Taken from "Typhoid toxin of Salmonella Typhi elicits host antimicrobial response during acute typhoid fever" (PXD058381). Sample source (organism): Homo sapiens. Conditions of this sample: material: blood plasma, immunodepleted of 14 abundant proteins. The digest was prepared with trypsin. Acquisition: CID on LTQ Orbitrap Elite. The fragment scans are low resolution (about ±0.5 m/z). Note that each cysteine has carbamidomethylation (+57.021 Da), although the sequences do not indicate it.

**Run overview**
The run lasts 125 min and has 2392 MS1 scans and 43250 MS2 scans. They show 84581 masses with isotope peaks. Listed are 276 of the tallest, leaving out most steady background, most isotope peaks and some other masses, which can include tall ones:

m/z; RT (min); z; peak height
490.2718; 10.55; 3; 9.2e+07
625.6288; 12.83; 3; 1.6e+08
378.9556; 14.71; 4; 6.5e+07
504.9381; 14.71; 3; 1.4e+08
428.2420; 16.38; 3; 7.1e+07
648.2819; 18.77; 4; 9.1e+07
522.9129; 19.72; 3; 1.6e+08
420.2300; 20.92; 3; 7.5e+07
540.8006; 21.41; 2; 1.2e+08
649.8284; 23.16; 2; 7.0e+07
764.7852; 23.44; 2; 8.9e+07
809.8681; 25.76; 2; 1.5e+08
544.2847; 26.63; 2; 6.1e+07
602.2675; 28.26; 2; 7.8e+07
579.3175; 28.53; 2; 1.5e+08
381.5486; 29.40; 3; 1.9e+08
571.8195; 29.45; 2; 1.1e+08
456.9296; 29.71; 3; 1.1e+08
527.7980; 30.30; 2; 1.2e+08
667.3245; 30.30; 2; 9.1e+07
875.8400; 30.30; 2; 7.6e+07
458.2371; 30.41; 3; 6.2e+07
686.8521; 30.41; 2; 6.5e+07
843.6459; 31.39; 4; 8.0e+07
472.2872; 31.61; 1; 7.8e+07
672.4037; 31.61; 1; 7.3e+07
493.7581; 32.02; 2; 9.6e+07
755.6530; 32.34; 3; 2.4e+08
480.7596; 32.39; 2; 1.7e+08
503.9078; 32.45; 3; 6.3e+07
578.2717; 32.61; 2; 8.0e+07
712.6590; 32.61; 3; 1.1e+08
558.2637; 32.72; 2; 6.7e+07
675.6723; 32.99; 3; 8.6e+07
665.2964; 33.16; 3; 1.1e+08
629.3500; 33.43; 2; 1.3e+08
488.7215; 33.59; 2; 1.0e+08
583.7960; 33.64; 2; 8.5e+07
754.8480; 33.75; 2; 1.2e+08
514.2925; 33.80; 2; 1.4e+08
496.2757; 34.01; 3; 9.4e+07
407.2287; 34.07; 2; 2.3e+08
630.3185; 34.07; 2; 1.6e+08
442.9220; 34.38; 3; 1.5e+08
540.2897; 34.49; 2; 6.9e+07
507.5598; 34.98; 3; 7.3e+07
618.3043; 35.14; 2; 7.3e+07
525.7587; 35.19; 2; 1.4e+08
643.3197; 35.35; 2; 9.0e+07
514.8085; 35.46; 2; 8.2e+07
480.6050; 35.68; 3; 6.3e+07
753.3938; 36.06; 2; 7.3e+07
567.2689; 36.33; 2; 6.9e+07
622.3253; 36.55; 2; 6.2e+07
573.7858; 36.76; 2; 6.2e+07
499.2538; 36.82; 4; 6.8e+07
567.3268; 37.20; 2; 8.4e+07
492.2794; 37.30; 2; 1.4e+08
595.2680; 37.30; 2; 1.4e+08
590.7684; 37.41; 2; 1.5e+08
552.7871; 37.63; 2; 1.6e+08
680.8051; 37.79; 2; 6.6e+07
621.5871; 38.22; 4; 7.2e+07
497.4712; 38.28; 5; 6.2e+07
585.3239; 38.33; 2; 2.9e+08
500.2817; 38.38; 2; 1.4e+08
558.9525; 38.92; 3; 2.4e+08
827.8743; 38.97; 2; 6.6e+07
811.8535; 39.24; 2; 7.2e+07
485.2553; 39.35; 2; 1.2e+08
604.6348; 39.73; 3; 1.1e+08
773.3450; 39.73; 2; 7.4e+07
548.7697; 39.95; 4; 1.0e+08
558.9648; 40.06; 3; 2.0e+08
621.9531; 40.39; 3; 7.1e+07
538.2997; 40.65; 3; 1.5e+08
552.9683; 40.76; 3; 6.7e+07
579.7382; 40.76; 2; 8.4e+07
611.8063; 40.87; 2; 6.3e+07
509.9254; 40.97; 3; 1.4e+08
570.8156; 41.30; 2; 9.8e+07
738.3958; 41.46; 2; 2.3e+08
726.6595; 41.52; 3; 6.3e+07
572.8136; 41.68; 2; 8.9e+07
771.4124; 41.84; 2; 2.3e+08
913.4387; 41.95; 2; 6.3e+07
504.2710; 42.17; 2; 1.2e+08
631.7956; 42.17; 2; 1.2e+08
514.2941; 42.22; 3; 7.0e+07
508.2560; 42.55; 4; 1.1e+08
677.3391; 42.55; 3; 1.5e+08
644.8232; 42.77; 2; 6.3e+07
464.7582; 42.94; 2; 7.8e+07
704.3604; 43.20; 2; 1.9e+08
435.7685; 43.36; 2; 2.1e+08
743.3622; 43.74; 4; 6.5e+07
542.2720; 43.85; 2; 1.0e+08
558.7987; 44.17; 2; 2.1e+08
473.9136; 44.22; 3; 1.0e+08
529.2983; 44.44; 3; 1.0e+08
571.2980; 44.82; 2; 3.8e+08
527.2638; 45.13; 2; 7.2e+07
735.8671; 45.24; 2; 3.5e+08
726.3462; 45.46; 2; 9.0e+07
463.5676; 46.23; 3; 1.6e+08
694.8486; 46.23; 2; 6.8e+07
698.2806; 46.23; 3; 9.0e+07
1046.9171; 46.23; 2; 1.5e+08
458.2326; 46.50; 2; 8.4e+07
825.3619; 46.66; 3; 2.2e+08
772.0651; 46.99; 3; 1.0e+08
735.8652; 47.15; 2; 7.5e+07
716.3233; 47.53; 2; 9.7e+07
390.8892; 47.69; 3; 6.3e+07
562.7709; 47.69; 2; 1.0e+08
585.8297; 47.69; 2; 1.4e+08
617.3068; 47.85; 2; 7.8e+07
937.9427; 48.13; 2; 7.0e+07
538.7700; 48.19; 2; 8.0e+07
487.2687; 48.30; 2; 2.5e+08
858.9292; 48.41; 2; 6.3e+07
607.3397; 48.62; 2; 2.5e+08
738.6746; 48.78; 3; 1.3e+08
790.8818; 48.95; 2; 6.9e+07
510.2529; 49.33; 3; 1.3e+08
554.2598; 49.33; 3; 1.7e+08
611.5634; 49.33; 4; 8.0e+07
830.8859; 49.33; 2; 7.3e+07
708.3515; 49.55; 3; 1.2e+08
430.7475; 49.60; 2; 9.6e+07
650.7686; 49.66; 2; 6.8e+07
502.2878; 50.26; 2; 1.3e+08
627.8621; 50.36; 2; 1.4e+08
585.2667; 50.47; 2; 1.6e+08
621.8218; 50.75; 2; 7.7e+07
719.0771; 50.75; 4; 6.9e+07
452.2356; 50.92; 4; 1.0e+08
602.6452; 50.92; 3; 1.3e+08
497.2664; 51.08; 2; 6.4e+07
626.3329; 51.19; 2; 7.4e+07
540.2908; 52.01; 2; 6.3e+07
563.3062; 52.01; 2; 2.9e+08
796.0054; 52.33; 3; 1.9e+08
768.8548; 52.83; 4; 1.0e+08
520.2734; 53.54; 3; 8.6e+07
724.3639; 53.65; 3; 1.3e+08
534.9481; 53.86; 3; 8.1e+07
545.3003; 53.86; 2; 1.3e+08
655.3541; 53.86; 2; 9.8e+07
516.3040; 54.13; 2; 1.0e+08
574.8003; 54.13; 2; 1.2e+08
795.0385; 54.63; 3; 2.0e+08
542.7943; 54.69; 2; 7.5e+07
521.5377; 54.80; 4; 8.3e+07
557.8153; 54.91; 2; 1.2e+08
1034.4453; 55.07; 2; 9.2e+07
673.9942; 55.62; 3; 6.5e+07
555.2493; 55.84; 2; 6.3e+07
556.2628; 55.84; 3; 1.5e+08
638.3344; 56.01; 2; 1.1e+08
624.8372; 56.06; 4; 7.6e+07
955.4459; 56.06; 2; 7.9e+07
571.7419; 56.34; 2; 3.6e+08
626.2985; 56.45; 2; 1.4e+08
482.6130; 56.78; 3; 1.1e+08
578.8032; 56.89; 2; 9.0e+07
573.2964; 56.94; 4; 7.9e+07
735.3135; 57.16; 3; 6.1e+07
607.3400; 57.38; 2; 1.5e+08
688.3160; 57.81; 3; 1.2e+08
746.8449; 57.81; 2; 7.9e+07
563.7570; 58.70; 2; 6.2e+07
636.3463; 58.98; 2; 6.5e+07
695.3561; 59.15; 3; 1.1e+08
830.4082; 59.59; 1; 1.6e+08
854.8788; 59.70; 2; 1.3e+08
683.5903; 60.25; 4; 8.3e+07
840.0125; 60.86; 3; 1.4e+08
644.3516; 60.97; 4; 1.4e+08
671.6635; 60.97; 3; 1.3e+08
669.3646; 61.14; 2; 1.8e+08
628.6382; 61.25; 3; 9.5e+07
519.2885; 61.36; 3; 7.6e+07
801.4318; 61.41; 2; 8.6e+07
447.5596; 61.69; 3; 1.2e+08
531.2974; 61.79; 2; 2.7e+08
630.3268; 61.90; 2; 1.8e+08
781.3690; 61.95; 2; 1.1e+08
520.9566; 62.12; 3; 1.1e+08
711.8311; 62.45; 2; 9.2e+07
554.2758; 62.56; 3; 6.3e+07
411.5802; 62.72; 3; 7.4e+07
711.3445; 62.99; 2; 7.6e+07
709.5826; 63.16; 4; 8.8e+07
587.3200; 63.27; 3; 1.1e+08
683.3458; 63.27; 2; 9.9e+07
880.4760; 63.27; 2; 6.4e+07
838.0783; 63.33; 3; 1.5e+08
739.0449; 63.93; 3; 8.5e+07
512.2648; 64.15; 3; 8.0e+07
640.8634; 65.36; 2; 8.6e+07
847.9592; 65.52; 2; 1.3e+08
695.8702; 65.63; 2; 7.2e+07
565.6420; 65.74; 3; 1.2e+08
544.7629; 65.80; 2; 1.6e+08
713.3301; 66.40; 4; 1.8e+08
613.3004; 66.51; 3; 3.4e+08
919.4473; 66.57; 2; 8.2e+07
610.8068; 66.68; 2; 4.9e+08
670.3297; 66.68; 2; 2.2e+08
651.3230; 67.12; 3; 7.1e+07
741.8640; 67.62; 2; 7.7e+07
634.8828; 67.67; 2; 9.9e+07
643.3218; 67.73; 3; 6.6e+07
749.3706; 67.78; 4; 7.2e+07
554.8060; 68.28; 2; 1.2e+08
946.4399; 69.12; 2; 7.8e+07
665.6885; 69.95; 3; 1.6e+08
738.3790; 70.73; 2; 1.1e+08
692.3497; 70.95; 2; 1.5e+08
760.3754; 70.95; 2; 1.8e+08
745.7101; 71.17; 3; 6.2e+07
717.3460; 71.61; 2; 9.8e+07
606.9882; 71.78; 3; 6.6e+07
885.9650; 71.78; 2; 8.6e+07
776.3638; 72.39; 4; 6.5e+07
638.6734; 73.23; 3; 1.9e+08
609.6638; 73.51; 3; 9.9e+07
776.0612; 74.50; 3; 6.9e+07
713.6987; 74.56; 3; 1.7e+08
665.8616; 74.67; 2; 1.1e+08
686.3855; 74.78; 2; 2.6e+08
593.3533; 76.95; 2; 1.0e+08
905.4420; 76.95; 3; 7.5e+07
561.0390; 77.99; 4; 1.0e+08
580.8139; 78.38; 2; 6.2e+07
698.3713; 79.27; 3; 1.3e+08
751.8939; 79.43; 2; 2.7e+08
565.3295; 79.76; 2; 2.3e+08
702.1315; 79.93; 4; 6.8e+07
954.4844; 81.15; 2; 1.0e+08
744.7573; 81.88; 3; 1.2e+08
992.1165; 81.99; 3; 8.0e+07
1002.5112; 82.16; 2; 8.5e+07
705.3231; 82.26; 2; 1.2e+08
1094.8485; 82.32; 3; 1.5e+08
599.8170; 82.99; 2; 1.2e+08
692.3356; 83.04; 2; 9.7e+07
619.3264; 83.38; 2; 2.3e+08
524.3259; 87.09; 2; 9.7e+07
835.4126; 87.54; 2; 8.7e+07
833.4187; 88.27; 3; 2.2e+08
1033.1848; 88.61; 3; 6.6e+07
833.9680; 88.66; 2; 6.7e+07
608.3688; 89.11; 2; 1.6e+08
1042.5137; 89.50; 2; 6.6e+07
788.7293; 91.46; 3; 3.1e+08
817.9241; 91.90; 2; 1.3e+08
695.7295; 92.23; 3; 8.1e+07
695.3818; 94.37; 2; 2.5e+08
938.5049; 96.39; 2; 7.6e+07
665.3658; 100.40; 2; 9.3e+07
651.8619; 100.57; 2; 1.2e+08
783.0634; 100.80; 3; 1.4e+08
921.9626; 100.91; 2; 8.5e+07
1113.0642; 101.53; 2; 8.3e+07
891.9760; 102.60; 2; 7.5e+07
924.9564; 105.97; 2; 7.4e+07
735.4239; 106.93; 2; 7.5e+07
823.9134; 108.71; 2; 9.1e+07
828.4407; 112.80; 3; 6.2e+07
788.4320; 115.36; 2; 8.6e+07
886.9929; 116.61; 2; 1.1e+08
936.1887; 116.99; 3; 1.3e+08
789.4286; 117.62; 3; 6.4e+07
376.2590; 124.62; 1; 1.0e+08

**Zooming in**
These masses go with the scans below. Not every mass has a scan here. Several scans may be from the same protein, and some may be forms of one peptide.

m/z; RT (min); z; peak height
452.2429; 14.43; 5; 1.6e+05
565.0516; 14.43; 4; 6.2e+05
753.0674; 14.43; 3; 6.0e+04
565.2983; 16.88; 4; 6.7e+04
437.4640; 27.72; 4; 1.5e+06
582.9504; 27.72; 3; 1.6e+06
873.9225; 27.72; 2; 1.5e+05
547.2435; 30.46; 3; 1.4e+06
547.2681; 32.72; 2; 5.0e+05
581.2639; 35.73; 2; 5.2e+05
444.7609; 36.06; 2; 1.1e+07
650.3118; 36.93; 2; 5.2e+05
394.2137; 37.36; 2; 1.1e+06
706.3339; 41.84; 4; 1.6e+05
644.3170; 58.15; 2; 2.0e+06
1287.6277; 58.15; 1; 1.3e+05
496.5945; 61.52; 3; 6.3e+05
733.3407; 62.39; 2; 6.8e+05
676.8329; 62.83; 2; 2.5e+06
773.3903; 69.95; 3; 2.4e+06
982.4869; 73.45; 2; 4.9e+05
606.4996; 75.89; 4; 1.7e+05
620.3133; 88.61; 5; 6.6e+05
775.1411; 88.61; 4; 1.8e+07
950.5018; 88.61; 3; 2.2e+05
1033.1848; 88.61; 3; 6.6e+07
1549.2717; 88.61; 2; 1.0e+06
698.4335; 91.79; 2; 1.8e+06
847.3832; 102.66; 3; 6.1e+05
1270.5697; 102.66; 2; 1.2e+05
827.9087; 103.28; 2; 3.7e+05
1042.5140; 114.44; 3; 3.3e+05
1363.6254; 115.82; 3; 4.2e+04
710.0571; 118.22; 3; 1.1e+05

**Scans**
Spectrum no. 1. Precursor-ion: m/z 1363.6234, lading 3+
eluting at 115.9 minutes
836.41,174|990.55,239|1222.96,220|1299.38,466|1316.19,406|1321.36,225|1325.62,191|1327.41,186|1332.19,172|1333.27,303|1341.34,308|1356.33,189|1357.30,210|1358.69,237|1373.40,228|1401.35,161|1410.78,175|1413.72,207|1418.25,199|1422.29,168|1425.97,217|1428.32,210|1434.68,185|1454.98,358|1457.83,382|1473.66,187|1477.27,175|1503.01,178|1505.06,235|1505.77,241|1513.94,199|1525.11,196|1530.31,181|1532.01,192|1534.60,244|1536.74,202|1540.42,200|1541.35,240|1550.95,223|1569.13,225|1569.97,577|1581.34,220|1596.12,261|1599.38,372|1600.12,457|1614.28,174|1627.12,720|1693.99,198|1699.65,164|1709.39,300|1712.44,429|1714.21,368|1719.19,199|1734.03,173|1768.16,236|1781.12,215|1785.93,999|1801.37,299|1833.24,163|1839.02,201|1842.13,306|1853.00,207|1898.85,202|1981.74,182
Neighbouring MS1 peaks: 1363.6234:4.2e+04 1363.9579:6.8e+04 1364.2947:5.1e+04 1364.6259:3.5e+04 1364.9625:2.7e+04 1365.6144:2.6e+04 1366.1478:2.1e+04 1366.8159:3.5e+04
Assignment: EYLIM(+15.99)GLDGATYDLEGHPQYLLDSN(+0.98)SWIEEMPSER
Confidence: leaning, 70%
Could also be: EYLIM(+15.99)GLDGATYDLEGHPQ(+0.98)YLLDSNSWIEEMPSER [doubtful, 15%]
These differ only in where the modification sits.
Source protein: Complement C4-B (C4B, P0C0L5) (or a close relative)
Fragment matches, assuming the first: 836.41 b7+; 990.55 y8+; 1316.19 y22++; 1325.62 b12-H2O+; 1356.33 b24++; 1413.72 b25++; 1454.98 y24++; 1505.77 y25++; 1541.35 y26++ or b27-H2O++; 1569.97 y27++; 1627.12 y28++; 1712.44 y30++; 1785.93 y31++; 1801.37 b31++; 1842.13 y32++; 1898.85 y33++

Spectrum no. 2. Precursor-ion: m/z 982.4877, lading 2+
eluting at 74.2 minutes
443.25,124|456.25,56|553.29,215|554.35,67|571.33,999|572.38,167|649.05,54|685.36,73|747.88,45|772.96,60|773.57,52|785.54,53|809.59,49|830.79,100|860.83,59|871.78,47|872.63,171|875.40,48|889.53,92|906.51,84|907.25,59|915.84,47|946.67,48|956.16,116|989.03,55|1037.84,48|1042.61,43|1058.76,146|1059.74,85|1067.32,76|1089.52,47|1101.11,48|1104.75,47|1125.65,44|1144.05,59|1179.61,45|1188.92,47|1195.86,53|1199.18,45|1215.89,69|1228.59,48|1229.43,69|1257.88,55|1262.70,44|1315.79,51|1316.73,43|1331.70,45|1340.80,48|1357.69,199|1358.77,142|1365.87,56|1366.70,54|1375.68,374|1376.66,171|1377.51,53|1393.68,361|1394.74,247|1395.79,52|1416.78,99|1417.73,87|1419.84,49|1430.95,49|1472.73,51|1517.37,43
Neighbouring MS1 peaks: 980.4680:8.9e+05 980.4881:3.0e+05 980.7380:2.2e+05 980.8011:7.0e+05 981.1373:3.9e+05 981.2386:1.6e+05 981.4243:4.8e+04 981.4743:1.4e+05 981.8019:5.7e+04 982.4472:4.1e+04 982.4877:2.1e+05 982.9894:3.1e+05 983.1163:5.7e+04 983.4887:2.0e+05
Assignment: (+27.99)-YLDKTEQWSTLPPETK
Confidence: fairly confident, 85%
Source protein: Complement C4-B (C4B, P0C0L5) (or a close relative)
Fragment matches: 456.25 y4-H2O+; 553.29 y5-H2O+; 571.33 y5+; 572.38 y5+ isotope; 772.96 y13++; 785.54 y7+; 830.79 y14++; 872.63 y8+; 889.53 b7-NH3+; 906.51 b7+; 1058.76 y9+; 1059.74 y9+ isotope; 1179.61 b9+; 1262.70 b10-H2O+; 1315.79 y11+; 1316.73 y11+ isotope; 1375.68 b11-H2O+; 1393.68 b11+; 1394.74 b11+ isotope; 1416.78 y12+; 1417.73 y12+ isotope; 1472.73 b12-H2O+

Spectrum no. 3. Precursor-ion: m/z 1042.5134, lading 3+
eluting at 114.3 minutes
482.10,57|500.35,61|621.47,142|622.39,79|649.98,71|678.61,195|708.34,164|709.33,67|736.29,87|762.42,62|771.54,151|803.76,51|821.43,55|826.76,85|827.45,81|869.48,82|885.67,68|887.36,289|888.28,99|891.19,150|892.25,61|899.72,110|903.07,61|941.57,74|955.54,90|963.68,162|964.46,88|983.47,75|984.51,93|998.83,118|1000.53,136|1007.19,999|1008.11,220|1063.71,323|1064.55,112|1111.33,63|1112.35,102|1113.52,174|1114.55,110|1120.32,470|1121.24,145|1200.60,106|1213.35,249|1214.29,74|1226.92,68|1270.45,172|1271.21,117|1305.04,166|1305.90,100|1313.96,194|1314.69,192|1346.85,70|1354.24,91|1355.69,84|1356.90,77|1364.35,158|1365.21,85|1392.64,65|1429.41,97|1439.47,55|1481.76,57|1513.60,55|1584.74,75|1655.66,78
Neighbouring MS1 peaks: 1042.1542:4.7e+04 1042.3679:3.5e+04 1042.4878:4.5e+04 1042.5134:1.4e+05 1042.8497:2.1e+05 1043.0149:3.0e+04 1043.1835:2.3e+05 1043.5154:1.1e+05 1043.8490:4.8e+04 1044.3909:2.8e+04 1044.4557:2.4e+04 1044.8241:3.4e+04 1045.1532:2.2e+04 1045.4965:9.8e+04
Assignment: (+27.99)-LQETSNWLLSQQQADGSFQDLSPVIHR
Confidence: fairly confident, 85%
Source protein: Complement C4-B (C4B, P0C0L5)
Fragment matches: 500.35 b4+; 621.47 y5+; 649.98 y11++; 678.61 y12++; 708.34 y6+; 709.33 y6+ isotope; 736.29 y13++; 762.42 y14-H2O++; 771.54 y14++; 821.43 y7+; 887.36 b7+; 888.28 b7+ isotope; 899.72 y16++; 963.68 y17++; 983.47 b8-NH3+; 1000.53 b8+; 1007.19 y18++; 1063.71 y19++; 1064.55 y9+; 1113.52 b9+; 1114.55 b9+ isotope; 1120.32 y20++; 1200.60 b10+; 1213.35 y21++; 1270.45 y22++; 1313.96 y23++; 1355.69 y12+; 1364.35 y24++; 1584.74 b13+; 1655.66 b14+

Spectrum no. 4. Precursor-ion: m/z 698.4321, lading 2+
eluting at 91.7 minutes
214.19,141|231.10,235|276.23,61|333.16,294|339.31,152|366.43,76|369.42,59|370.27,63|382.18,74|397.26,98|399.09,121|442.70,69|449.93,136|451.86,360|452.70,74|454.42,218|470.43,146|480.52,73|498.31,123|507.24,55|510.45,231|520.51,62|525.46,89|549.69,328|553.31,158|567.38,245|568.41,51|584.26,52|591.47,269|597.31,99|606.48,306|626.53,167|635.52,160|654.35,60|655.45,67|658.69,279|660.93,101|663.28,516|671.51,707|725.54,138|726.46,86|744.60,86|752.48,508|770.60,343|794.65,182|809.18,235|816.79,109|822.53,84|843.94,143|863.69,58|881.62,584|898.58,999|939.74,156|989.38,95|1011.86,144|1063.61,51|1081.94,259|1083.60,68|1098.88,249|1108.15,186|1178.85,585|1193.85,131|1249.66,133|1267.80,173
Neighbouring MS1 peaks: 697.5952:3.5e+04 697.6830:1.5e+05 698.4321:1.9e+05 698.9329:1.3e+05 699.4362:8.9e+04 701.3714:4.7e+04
Assignment: ALLSLQVPLKDAK
Confidence: confident, 99%
Source protein: Complement C4-B (C4B, P0C0L5) (or a close relative)
Fragment matches: 333.16 y3+; 449.93 y8++; 470.43 a5+; 480.52 b5-H2O+; 498.31 b5+; 549.69 y10++; 606.48 y11++; 626.53 b6+; 663.28 y12++; 671.51 y6+; 725.54 b7+; 770.60 y7+; 794.65 a8+; 822.53 b8+; 881.62 y8-NH3+; 898.58 y8+; 1011.86 y9+; 1098.88 y10+; 1178.85 b11+; 1193.85 y11-H2O+

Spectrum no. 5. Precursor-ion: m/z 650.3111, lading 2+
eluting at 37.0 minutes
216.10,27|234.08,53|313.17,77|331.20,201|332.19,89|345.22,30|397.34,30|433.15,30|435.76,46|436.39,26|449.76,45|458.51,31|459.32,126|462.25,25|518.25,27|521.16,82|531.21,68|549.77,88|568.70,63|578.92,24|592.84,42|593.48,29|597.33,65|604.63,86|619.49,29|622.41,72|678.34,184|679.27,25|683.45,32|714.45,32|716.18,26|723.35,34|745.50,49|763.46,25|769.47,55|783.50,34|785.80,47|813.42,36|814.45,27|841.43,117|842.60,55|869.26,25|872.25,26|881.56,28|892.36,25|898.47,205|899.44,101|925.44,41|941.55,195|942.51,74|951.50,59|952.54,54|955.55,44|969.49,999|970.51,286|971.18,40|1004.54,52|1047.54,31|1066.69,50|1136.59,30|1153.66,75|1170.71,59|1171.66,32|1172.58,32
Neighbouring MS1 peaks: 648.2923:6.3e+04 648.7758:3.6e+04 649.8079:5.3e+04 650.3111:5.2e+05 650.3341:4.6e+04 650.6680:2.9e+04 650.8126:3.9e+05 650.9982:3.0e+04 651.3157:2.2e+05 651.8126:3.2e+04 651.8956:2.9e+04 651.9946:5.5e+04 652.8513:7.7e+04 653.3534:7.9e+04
Assignment: (+27.99)-RCSVFYGAPSK
Confidence: fairly confident, 85%
Source protein: Complement C4-B (C4B, P0C0L5) (or a close relative)
Fragment matches: 216.10 y2-H2O+; 234.08 y2+; 313.17 y3-H2O+; 331.20 y3+; 345.22 b2+; 459.32 y5+; 531.21 b4+; 622.41 y6+; 678.34 b5+; 679.27 b5+ isotope; 769.47 y7+; 813.42 a6+; 841.43 b6+; 842.60 b6+ isotope; 898.47 b7+; 899.44 b7+ isotope; 941.55 a8+; 951.50 b8-H2O+; 955.55 y9+; 969.49 b8+; 970.51 b8+ isotope; 1136.59 b10-NH3+; 1153.66 b10+

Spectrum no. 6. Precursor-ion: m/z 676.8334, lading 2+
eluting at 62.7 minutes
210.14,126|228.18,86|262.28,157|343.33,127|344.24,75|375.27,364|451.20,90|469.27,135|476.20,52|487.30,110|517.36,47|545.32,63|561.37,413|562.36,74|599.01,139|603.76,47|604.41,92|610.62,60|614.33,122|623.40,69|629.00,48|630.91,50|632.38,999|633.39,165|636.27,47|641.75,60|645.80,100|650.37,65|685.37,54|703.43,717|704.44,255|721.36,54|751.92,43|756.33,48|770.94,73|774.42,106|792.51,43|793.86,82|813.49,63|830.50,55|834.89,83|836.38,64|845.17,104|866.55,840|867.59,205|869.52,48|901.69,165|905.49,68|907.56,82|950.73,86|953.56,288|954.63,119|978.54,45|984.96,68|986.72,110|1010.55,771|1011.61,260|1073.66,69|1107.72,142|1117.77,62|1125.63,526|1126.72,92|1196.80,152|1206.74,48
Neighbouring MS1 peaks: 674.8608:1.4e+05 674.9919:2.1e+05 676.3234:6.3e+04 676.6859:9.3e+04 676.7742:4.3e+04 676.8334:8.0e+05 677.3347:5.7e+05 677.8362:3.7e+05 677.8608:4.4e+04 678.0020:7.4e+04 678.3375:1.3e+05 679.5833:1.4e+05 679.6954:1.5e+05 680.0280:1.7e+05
Assignment: (+27.99)-KADGSYAAWLSR
Confidence: leaning, 80%
Could also be: K(+27.99)ADGSYAAWLSR [doubtful, 10%]
These differ only in where the modification sits.
Source protein: Complement C4-B (C4B, P0C0L5) (or a close relative)
Fragment matches, assuming the first: 210.14 b2-H2O+; 228.18 b2+; 262.28 y2+; 343.33 b3+; 375.27 y3+; 469.27 b5-H2O+; 487.30 b5+; 561.37 y4+; 562.36 y4+ isotope; 599.01 y11++; 614.33 y5-H2O+; 632.38 y5+; 633.39 y5+ isotope; 650.37 b6+; 685.37 y6-H2O+; 703.43 y6+; 704.44 y6+ isotope; 721.36 b7+; 774.42 b8-H2O+; 792.51 b8+; 866.55 y7+; 867.59 y7+ isotope; 953.56 y8+; 954.63 y8+ isotope; 978.54 b9+; 1010.55 y9+; 1011.61 y9+ isotope; 1073.66 b10-H2O+; 1125.63 y10+; 1126.72 y10+ isotope; 1196.80 y11+

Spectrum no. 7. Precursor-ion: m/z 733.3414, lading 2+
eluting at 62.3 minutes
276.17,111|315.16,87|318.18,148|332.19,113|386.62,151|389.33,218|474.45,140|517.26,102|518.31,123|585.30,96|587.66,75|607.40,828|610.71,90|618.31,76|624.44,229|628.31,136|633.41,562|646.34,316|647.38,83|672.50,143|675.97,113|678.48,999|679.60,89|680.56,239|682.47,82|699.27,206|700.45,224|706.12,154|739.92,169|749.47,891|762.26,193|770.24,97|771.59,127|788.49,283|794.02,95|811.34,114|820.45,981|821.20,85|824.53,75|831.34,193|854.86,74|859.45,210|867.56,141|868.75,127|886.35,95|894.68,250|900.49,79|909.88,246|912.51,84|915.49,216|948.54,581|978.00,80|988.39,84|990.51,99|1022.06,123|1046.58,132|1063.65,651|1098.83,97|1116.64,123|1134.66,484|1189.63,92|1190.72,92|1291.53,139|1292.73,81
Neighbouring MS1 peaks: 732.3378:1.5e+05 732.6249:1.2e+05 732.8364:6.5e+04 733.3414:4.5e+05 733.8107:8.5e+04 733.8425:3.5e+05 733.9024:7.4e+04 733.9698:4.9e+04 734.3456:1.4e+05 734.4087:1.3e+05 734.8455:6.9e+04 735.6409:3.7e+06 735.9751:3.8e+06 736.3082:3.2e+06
Assignment: AEMADQAAAW(+31.99)LTR
Confidence: fairly confident, 90%
Source protein: Complement C4-B (C4B, P0C0L5)
Fragment matches: 276.17 y2+; 332.19 b3+; 389.33 y3+; 518.31 b5+; 607.40 y4+; 618.31 a6+; 628.31 b6-H2O+; 633.41 y11++; 646.34 b6+; 647.38 b6+ isotope; 678.48 y5+; 679.60 y5+ isotope; 699.27 b7-H2O+; 749.47 y6+; 788.49 b8+; 820.45 y7+; 859.45 b9+; 948.54 y8+; 1046.58 y9-NH3+; 1063.65 y9+; 1116.64 y10-H2O+; 1134.66 y10+; 1190.72 b11+; 1291.53 b12+

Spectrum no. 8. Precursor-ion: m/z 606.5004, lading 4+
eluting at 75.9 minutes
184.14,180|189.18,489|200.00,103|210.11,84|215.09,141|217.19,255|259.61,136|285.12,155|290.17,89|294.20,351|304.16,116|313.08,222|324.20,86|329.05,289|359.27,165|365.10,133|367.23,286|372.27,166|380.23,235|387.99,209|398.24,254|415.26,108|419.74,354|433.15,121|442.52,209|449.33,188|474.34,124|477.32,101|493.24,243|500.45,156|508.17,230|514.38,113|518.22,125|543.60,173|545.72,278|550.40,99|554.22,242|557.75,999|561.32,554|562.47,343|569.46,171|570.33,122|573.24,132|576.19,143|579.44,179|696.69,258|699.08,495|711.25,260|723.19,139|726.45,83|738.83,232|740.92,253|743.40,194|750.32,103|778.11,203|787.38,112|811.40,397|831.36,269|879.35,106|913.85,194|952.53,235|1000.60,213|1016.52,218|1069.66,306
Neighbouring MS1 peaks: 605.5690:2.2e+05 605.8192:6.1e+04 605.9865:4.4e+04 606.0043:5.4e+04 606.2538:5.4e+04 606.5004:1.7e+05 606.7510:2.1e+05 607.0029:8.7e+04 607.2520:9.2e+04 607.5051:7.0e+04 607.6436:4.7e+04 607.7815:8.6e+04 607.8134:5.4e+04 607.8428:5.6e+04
Assignment: unidentified

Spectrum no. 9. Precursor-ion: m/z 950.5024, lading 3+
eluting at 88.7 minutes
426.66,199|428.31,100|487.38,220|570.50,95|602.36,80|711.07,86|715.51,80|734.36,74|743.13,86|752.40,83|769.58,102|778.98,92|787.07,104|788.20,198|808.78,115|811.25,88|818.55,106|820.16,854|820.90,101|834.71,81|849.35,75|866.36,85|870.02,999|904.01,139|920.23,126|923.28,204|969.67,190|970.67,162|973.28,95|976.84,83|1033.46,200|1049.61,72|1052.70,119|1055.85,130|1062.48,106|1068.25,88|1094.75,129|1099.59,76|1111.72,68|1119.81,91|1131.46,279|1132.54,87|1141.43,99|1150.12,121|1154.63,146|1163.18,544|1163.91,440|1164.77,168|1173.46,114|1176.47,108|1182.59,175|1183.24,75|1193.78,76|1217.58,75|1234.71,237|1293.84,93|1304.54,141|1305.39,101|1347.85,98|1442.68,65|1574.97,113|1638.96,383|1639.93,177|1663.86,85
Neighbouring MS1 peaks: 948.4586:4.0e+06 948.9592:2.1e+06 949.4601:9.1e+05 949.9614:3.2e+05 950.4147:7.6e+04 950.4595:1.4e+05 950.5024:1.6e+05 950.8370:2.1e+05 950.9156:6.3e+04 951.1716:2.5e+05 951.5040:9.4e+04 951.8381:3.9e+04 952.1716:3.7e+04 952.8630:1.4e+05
Assignment: (+27.99)-ITPGKPYILTVPGHLDEM(+15.99)QLDIQAR
Confidence: leaning, 70%
Could also be: IT(+27.99)PGKPYILTVPGHLDEM(+15.99)QLDIQAR [doubtful, 10%]
These differ only in where the modification sits.
Source protein: Complement C4-B (C4B, P0C0L5) (or a close relative), if the peptide is right
Fragment matches, assuming the first: 487.38 y4+; 602.36 y5+; 715.51 y6+; 743.13 y12++ or b14-H2O++; 752.40 b14++; 808.78 b15++; 820.16 y14++; 866.36 b16++; 920.23 y16++; 976.84 y17++; 1033.46 y18++; 1068.25 b19++; 1094.75 b10-H2O+; 1119.81 y9+; 1163.18 y20++; 1182.59 b21++; 1193.78 b11-H2O+; 1217.58 y10-NH3+; 1234.71 y10+; 1293.84 b23-H2O++; 1304.54 y23++; 1347.85 y11+; 1638.96 y14+; 1639.93 y14+ isotope

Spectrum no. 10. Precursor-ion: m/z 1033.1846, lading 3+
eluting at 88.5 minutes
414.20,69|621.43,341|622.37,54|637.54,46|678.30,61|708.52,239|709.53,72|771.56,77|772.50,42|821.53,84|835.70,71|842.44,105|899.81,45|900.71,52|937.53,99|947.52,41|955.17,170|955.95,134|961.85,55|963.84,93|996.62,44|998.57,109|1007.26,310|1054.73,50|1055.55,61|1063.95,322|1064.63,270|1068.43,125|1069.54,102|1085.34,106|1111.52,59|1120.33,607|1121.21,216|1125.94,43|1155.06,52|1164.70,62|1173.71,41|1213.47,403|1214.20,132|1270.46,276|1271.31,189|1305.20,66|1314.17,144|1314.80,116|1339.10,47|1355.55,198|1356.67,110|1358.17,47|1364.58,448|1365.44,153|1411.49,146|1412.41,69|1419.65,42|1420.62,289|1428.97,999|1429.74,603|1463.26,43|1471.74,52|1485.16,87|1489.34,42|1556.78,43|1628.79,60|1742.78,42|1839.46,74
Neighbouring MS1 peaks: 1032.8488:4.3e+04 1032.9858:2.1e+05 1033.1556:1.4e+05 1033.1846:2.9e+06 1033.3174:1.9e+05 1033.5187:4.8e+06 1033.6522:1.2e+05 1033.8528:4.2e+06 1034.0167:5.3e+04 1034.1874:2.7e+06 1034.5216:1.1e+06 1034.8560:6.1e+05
Compared with scan 3, the neutral mass is about 27.99 Da lighter. The peaks in common include scan 3's y16++, y17++, y18++, y19++, y20++, y21++, y22++ and y24++. Moved by the same mass: scan 3's b13+ to 1556.78.
Assignment: LQETSNWLLSQQQADGSFQDLSPVIHR
Confidence: confident, 99%
Source protein: Complement C4-B (C4B, P0C0L5)
Fragment matches: 621.43 y5+; 622.37 y5+ isotope; 678.30 y12++; 708.52 y6+; 709.53 y6+ isotope; 771.56 y14++; 821.53 y7+; 835.70 y15++; 842.44 b7-NH3+; 899.81 y16++; 900.71 b16++; 963.84 y17++; 1007.26 y18++; 1054.73 y19-H2O++; 1063.95 y19++; 1064.63 y9+; 1068.43 b9-NH3+; 1069.54 b9-NH3+ isotope; 1120.33 y20++; 1213.47 y21++; 1270.46 y22++; 1355.55 y12+ or y24-H2O++; 1364.58 y24++; 1428.97 y25++; 1556.78 b13+; 1742.78 b15+

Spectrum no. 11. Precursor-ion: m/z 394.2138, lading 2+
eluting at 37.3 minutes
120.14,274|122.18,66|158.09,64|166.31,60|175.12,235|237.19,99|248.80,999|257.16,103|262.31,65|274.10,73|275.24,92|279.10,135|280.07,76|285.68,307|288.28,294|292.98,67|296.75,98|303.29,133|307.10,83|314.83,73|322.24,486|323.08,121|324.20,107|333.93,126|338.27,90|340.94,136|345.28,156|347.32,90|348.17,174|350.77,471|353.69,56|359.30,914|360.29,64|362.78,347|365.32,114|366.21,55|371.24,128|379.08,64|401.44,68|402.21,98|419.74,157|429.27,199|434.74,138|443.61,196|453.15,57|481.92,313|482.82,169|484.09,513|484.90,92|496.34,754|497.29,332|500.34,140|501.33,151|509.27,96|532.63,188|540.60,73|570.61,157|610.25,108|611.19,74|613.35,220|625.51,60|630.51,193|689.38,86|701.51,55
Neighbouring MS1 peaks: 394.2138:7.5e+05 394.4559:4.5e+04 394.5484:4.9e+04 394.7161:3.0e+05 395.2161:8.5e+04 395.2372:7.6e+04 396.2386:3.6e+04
Assignment: SGFHALR
Confidence: confident, 99%
Source protein: Complement C4-B (C4B, P0C0L5) (or a close relative)
Fragment matches: 120.14 immonium F; 158.09 y1-NH3+; 175.12 y1+; 248.80 y4++; 274.10 b3-H2O+; 288.28 y2+; 322.24 y5++; 350.77 y6++; 359.30 y3+; 360.29 y3+ isotope; 429.27 b4+; 496.34 y4+; 497.29 y4+ isotope; 500.34 b5+; 613.35 b6+; 625.51 y5-H2O+

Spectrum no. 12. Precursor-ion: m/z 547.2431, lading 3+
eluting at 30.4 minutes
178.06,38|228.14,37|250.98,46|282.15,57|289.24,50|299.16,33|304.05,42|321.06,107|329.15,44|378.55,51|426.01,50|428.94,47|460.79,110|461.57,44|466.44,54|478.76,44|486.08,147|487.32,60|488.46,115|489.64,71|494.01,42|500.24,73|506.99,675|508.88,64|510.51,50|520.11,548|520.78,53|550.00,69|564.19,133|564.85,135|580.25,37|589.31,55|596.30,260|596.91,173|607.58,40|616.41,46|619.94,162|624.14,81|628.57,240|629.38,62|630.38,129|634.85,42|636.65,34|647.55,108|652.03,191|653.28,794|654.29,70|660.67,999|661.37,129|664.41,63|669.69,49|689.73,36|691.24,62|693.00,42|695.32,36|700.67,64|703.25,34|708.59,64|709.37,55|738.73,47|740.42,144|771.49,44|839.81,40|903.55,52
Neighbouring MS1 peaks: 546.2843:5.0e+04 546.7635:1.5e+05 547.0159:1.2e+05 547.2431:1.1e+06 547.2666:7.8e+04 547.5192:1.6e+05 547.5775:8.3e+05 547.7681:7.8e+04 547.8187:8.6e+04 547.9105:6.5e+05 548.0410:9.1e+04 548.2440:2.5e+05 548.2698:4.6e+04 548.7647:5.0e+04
Assignment: CCQDGVTRLPM(+15.99)MR
Confidence: fairly confident, 85%
Could also be: CCQDGVTRLPMM(+15.99)R [doubtful, 10%]
These differ only in where the modification sits.
Source protein: Complement C4-B (C4B, P0C0L5) (or a close relative)
Fragment matches, assuming the first: 321.06 b2+; 460.79 y7++; 510.51 y8++; 564.19 b4+; 596.30 y10++; 660.67 y11++; 740.42 y12++

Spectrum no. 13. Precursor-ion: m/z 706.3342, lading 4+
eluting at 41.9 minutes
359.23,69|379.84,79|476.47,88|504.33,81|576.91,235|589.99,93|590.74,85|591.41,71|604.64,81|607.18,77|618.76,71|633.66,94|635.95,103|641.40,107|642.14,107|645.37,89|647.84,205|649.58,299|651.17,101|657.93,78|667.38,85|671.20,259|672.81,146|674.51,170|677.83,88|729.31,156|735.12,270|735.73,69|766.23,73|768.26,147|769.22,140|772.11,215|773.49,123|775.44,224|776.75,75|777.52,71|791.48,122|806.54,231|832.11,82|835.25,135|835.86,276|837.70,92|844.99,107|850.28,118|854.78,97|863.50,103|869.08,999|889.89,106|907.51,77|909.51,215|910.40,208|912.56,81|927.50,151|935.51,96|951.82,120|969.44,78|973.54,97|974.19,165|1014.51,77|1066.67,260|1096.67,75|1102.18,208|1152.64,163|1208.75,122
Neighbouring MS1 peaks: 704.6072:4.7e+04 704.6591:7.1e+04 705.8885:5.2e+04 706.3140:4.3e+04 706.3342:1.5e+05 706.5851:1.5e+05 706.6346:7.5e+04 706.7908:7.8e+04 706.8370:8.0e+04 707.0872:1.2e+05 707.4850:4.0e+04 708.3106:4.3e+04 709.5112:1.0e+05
Assignment: AM(+15.99)TSNVASVQCDNSDKFPVYKYPGK
Confidence: confident, 99%
Source protein: Platelet glycoprotein Ib alpha chain (GP1BA, P07359)
Fragment matches: 476.47 y8++; 649.58 y16+++; 768.26 y20+++; 772.11 y13++; 869.08 y23+++; 909.51 y15++; 927.50 b17-H2O++; 973.54 y16++; 1066.67 y18++; 1102.18 y19++; 1208.75 y21++ or y10-H2O+

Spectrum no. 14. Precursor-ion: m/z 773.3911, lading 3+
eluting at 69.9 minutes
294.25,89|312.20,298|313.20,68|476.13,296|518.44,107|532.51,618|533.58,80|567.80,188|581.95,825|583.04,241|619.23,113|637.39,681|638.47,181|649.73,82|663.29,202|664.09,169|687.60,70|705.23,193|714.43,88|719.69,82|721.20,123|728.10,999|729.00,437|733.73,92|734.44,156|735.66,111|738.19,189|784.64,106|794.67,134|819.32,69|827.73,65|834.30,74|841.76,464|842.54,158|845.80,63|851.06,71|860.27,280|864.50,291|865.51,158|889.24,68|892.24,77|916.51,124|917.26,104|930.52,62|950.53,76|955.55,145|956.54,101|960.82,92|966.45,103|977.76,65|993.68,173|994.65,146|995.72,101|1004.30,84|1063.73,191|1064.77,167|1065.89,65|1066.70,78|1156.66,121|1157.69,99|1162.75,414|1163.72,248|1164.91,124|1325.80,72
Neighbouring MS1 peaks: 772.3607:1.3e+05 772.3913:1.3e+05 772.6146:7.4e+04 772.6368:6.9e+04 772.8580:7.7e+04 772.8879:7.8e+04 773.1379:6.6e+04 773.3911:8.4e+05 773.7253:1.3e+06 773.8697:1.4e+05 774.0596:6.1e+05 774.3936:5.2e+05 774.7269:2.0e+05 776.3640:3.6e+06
Assignment: (+27.99)-EGAIHREELVYELNPLDHR
Confidence: tentative, 60%
Source protein: Complement C4-B (C4B, P0C0L5) (or a close relative), if the peptide is right
Fragment matches: 294.25 y2-H2O+; 312.20 y2+; 476.13 b8++; 532.51 b9++; 581.95 b10++; 637.39 y5+; 638.47 y5+ isotope; 663.29 b11++; 721.20 y18+++; 728.10 b12++; 734.44 y6-NH3+; 784.64 b13++; 841.76 b14++; 864.50 y7+; 865.51 y7+ isotope; 892.24 y14++; 950.53 b8+; 960.82 y15++; 993.68 y8+; 1004.30 b17++; 1063.73 b9+ or b18-H2O++; 1156.66 y9+; 1157.69 y9+ isotope; 1162.75 b10+; 1163.72 b10+ isotope; 1325.80 b11+

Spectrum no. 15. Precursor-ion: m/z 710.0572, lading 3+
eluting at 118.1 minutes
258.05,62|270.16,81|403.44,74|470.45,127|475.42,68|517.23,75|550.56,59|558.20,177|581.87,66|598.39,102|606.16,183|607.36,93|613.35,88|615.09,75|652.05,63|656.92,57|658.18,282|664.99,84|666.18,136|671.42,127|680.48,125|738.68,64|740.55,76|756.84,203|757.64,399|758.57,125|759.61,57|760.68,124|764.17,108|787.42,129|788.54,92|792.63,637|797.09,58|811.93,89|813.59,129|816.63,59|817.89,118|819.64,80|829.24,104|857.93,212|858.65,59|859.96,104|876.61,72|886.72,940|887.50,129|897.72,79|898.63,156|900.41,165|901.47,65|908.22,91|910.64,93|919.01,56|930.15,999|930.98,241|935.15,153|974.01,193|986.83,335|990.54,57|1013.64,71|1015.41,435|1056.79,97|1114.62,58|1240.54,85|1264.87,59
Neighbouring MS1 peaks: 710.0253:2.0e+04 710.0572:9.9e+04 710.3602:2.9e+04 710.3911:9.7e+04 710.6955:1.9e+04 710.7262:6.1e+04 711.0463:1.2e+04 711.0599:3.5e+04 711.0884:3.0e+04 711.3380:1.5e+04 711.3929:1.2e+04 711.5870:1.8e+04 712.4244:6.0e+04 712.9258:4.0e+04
Assignment: VGLSGMAIADVTLLSGFHALR
Confidence: confident, 99%
Source protein: Complement C4-B (C4B, P0C0L5) (or a close relative)
Fragment matches: 270.16 b3+; 517.23 a6+; 558.20 b12++ or y10++; 598.39 b7-H2O+ or y11-H2O++; 658.18 y19+++; 664.99 y12++; 671.42 b14++; 756.84 y14++; 787.42 y7+; 792.63 y15++; 857.93 y16++; 876.61 b18-H2O++; 886.72 y17++; 900.41 y8+; 901.47 y8+ isotope; 930.15 y18++; 986.83 y19++; 1013.64 y9+; 1015.41 y20++; 1114.62 y10+

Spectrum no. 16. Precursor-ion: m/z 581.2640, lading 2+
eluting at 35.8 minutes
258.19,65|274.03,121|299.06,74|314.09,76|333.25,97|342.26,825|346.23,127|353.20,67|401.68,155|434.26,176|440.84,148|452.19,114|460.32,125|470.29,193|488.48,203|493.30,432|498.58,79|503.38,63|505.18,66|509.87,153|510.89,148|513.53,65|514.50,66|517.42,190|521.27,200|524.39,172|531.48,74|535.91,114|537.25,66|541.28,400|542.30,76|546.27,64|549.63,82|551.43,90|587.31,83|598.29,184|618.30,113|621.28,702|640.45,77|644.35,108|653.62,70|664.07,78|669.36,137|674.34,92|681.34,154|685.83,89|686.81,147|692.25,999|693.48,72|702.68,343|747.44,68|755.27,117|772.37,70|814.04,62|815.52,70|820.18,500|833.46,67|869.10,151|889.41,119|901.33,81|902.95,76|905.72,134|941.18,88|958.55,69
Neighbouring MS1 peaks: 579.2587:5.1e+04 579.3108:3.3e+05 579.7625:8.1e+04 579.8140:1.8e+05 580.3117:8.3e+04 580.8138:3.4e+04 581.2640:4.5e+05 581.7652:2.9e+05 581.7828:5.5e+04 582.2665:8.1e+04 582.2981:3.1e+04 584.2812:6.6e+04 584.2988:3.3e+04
Assignment: (+27.99)-VDVQAGACEGK
Confidence: fairly confident, 90%
Source protein: Complement C4-B (C4B, P0C0L5) (or a close relative)
Fragment matches: 314.09 a3+; 333.25 y3+; 342.26 b3+; 452.19 b4-H2O+; 460.32 y9++; 470.29 b4+; 493.30 y4+; 541.28 b5+; 542.30 b5+ isotope; 546.27 y5-H2O+; 598.29 b6+; 621.28 y6+; 669.36 b7+; 674.34 y7-H2O+; 692.25 y7+; 820.18 y8+; 958.55 b9+

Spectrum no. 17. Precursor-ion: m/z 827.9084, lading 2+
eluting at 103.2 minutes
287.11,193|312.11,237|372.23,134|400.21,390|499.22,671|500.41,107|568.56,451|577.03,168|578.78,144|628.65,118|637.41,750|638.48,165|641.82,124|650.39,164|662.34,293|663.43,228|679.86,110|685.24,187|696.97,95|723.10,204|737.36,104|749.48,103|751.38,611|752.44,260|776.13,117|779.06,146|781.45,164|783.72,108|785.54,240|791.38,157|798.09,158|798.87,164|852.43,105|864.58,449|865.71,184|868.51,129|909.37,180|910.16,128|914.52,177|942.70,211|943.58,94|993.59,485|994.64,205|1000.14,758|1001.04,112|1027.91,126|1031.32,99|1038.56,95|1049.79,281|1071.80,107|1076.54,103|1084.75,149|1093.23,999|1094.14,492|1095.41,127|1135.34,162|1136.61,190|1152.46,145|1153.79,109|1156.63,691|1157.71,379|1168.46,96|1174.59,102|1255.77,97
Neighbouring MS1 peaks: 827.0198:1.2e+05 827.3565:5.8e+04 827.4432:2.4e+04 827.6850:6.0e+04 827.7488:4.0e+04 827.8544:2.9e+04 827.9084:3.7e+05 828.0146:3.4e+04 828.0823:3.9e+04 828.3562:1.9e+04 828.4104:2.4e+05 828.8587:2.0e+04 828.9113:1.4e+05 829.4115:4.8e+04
Assignment: (+27.99)-EELVYELNPLDHR
Confidence: fairly confident, 90%
Source protein: Complement C4-B (C4B, P0C0L5) (or a close relative)
Fragment matches: 287.11 b2+; 312.11 y2+; 372.23 a3+; 400.21 b3+; 499.22 b4+; 500.41 b4+ isotope; 578.78 y9++; 637.41 y5+; 638.48 y5+ isotope; 662.34 b5+; 749.48 y12++; 751.38 y6+; 752.44 y6+ isotope; 791.38 b6+; 864.58 y7+; 865.71 y7+ isotope; 993.59 y8+; 994.64 y8+ isotope; 1156.63 y9+; 1157.71 y9+ isotope; 1255.77 y10+

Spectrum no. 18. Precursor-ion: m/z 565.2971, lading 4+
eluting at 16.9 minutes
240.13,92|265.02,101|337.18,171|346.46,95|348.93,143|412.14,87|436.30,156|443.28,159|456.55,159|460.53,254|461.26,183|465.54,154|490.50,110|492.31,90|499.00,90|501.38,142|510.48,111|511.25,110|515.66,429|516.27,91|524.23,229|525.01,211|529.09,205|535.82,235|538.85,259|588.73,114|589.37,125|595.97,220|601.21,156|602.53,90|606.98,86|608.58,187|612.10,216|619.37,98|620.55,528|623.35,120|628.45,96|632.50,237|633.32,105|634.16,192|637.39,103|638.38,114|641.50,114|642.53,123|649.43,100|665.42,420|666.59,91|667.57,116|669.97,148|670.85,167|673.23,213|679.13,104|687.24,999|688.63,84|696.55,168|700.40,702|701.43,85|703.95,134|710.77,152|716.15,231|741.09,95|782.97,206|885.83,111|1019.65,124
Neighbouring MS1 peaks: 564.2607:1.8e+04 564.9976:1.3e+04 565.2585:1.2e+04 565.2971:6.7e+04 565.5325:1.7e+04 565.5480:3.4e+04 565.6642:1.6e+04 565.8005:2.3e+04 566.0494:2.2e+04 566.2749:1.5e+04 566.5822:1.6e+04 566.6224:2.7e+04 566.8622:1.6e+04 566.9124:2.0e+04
Assignment: AQHVFQ(+0.98)HAVPQEGKPITNQK
Confidence: leaning, 80%
Source protein: Bleomycin hydrolase (BLMH, Q13867), if the peptide is right
Fragment matches: 337.18 b3+; 436.30 b4+; 510.48 b9++ or y14-H2O+++; 620.55 y11++; 669.97 y12++; 687.24 b12++ or y18+++; 700.40 y6+; 701.43 y6+ isotope; 716.15 b13++; 1019.65 b9+

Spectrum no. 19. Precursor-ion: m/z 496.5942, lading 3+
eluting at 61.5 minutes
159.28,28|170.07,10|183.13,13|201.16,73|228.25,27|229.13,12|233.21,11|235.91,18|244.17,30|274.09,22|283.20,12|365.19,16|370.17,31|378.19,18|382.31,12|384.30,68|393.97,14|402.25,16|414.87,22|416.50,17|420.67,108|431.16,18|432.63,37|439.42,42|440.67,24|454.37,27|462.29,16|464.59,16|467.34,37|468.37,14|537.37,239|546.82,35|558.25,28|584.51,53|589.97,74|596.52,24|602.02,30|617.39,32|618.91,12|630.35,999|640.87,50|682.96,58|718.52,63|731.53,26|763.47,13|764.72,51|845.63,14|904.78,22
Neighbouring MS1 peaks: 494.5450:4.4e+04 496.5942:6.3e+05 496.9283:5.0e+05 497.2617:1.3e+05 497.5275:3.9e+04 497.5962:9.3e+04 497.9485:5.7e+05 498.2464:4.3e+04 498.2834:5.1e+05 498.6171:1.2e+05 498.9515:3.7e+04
Assignment: SQAQSGAEVGGGKRR
Confidence: tentative, 60%
Source protein: Isoform 5 of Immunoglobulin-like and fibronectin type III domain-containing protein 1 (IGFN1, Q86VF2-5), if the peptide is right
Fragment matches: 420.67 b9-H2O++ or y8-H2O++; 537.37 y11++; 630.35 y6+

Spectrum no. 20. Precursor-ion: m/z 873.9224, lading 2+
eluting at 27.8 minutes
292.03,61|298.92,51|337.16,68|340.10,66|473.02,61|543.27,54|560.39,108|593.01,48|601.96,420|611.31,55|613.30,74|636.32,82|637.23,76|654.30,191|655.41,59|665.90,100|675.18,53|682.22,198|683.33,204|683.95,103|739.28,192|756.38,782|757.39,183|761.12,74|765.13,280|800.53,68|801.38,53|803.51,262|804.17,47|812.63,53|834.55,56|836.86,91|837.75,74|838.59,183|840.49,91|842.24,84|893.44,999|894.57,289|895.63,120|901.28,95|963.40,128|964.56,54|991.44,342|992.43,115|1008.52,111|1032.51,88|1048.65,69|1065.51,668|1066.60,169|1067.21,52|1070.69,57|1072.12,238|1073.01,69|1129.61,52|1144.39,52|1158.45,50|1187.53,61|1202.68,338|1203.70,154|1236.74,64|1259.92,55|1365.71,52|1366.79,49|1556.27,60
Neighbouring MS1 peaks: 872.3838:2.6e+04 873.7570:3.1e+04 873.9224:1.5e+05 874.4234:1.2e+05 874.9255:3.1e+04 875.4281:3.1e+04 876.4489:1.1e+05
Assignment: AFYYHGDHPVANSLR
Confidence: confident, 99%
Source protein: Complement C4-B (C4B, P0C0L5) (or a close relative)
Fragment matches: 543.27 y5-NH3+; 560.39 y5+; 601.96 y11++; 654.30 a5+; 682.22 b5+; 683.33 y12++; 739.28 b6+; 756.38 y7+; 757.39 y7+ isotope; 765.13 y13++; 838.59 y14++; 893.44 y8+; 894.57 y8+ isotope; 963.40 a8+; 991.44 b8+; 992.43 b8+ isotope; 1008.52 y9+; 1065.51 y10+; 1066.60 y10+ isotope; 1187.53 b10+; 1202.68 y11+; 1203.70 y11+ isotope; 1365.71 y12+; 1366.79 y12+ isotope

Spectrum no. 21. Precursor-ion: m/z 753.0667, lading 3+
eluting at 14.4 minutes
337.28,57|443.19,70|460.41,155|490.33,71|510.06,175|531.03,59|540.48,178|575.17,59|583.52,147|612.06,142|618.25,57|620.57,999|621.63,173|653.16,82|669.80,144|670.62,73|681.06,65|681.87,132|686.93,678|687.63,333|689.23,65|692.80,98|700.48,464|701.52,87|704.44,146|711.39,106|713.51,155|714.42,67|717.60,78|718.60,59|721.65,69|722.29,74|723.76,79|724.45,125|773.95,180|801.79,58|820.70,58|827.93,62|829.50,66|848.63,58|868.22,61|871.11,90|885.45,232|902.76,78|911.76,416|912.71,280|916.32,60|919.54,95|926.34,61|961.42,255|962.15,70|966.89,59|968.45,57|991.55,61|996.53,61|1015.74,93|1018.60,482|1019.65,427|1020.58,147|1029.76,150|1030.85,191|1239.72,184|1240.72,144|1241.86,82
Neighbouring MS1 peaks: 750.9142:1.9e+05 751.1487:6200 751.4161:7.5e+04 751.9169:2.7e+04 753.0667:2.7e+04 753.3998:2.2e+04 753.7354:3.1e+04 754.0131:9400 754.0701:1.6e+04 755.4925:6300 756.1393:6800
Assignment: AQHVFQHAVPQEGKPITNQK
Confidence: confident, 99%
Source protein: Bleomycin hydrolase (BLMH, Q13867)
Fragment matches: 337.28 b3+; 460.41 b8++; 490.33 y4+; 510.06 b9++; 620.57 y11++; 669.80 y12++; 686.93 b12++; 700.48 y6+; 701.52 y6+ isotope; 704.44 b19+++; 711.39 b6+; 773.95 y14++; 827.93 b15++; 885.45 y8+; 911.76 y16++; 919.54 b8+; 961.42 y17++; 996.53 y9-H2O+; 1018.60 b9+; 1029.76 y18++; 1239.72 y11+; 1240.72 y11+ isotope

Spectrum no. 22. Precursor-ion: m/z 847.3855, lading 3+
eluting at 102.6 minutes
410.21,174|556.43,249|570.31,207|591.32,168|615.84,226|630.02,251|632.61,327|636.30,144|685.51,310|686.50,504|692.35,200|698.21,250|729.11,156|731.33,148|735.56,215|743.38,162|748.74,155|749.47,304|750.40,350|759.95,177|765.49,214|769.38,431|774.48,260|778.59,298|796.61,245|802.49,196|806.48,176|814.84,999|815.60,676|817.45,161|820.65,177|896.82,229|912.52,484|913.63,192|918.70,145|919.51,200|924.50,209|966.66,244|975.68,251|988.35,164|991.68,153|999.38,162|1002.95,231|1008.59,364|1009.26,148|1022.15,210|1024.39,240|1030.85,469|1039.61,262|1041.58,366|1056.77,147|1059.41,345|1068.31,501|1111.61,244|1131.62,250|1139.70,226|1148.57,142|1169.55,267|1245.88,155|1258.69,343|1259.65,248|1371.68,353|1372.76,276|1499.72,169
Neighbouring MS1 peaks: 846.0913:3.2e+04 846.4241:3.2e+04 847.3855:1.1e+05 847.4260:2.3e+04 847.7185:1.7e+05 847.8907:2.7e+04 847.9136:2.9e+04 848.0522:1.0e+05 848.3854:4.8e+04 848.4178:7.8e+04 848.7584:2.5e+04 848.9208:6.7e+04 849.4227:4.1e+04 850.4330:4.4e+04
Assignment: (-17.03)-QRAACAQLNDFLQEYGTQGCQV
Confidence: confident, 99%
Source protein: Complement C4-B (C4B, P0C0L5) (or a close relative)
Fragment matches: 410.21 b4+; 556.43 b10++; 570.31 b5+; 591.32 y5+; 630.02 b11++; 686.50 b12++; 692.35 y6+; 749.47 y7+; 750.40 b13++; 769.38 b7+; 814.84 b14++; 896.82 b15++; 912.52 y8+; 913.63 y8+ isotope; 966.66 b17-H2O++; 975.68 b17++; 1039.61 b18++; 1041.58 y9+; 1068.31 b19++; 1111.61 b10+; 1169.55 y10+; 1258.69 b11+; 1259.65 b11+ isotope; 1371.68 b12+; 1372.76 b12+ isotope; 1499.72 b13+

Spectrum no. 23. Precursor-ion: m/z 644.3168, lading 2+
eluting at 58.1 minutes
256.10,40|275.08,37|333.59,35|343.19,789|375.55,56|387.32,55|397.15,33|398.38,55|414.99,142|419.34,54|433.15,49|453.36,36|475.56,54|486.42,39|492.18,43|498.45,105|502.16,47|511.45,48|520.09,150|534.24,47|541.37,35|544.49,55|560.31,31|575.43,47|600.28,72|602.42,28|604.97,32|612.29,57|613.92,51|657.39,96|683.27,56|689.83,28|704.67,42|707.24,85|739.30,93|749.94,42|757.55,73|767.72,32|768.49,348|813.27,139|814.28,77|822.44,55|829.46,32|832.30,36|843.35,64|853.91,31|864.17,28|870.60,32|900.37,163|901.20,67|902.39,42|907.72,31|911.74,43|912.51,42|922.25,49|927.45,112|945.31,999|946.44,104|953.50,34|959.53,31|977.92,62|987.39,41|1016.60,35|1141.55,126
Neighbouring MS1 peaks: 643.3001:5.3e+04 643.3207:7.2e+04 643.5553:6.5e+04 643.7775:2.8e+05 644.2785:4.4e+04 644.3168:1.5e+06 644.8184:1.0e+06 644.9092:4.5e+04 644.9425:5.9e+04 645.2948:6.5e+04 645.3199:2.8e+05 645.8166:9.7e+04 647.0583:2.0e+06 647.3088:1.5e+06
Assignment: (+27.99)-EMSGSPASGIPVK
Confidence: fairly confident, 85%
Source protein: Complement C4-B (C4B, P0C0L5) (or a close relative)
Fragment matches: 343.19 y3+; 414.99 b4-H2O+; 433.15 b4+; 492.18 a5+; 502.16 b5-H2O+; 520.09 b5+; 600.28 y6+; 768.49 y8+; 832.30 b9+; 927.45 b10-H2O+; 945.31 b10+; 946.44 b10+ isotope; 1141.55 b12+

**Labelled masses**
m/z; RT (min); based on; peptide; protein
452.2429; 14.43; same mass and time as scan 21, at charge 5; AQHVFQHAVPQEGKPITNQK; BLMH
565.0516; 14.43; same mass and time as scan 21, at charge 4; AQHVFQHAVPQEGKPITNQK; BLMH
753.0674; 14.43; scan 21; AQHVFQHAVPQEGKPITNQK; BLMH
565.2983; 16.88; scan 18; AQHVFQ(+0.98)HAVPQEGKPITNQK (uncertain); BLMH, if the peptide is right
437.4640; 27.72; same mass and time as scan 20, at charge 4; AFYYHGDHPVANSLR; C4B (or a close relative)
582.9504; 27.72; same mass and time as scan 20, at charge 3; AFYYHGDHPVANSLR; C4B (or a close relative)
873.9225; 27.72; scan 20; AFYYHGDHPVANSLR; C4B (or a close relative)
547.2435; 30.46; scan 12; CCQDGVTRLPM(+15.99)MR (site uncertain); C4B (or a close relative)
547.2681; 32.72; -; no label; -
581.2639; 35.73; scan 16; (+27.99)-VDVQAGACEGK; C4B (or a close relative)
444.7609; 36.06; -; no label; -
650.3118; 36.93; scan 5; (+27.99)-RCSVFYGAPSK; C4B (or a close relative)
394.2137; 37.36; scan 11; SGFHALR; C4B (or a close relative)
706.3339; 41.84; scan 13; AM(+15.99)TSNVASVQCDNSDKFPVYKYPGK; GP1BA
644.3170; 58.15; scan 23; (+27.99)-EMSGSPASGIPVK; C4B (or a close relative)
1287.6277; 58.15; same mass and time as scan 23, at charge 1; (+27.99)-EMSGSPASGIPVK; C4B (or a close relative)
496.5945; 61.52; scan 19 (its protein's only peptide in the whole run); SQAQSGAEVGGGKRR (uncertain); IGFN1, if the peptide is right (rests on one peptide)
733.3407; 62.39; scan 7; AEMADQAAAW(+31.99)LTR; C4B
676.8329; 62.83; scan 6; (+27.99)-KADGSYAAWLSR (site uncertain); C4B (or a close relative)
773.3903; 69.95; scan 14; (+27.99)-EGAIHREELVYELNPLDHR (uncertain); C4B (or a close relative), if the peptide is right
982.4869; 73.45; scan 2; (+27.99)-YLDKTEQWSTLPPETK; C4B (or a close relative)
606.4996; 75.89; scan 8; no label; -
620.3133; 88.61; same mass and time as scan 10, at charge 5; LQETSNWLLSQQQADGSFQDLSPVIHR; C4B
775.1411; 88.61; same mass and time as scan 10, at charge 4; LQETSNWLLSQQQADGSFQDLSPVIHR; C4B
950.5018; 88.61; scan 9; (+27.99)-ITPGKPYILTVPGHLDEM(+15.99)QLDIQAR (uncertain); C4B (or a close relative), if the peptide is right
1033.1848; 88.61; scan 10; LQETSNWLLSQQQADGSFQDLSPVIHR; C4B
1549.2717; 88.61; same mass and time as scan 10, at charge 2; LQETSNWLLSQQQADGSFQDLSPVIHR; C4B
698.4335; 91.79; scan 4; ALLSLQVPLKDAK; C4B (or a close relative)
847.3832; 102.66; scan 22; (-17.03)-QRAACAQLNDFLQEYGTQGCQV; C4B (or a close relative)
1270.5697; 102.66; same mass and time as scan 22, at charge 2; (-17.03)-QRAACAQLNDFLQEYGTQGCQV; C4B (or a close relative)
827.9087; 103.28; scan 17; (+27.99)-EELVYELNPLDHR; C4B (or a close relative)
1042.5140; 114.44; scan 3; (+27.99)-LQETSNWLLSQQQADGSFQDLSPVIHR; C4B
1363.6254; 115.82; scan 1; EYLIM(+15.99)GLDGATYDLEGHPQYLLDSN(+0.98)SWIEEMPSER (site uncertain); C4B (or a close relative)
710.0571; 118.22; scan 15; VGLSGMAIADVTLLSGFHALR; C4B (or a close relative)

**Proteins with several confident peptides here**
- Scans 1, 2, 3, 4, 5, 6, 7, 10, 11, 12, 15, 16, 17, 20, 22 and 23: 15 peptides of Complement C4-B (C4B, P0C0L5). These scans cover residues 83-95, 392-404, 545-570, 702-714, 942-954, 1027-1042, 1061-1072, 1100-1126, 1279-1291, 1478-1498, 1565-1575, 1682-1716 and 1723-1744 of its 1744 residues. 13 of the peptides could also come from a close relative. Scans 9 and 14 may belong here too.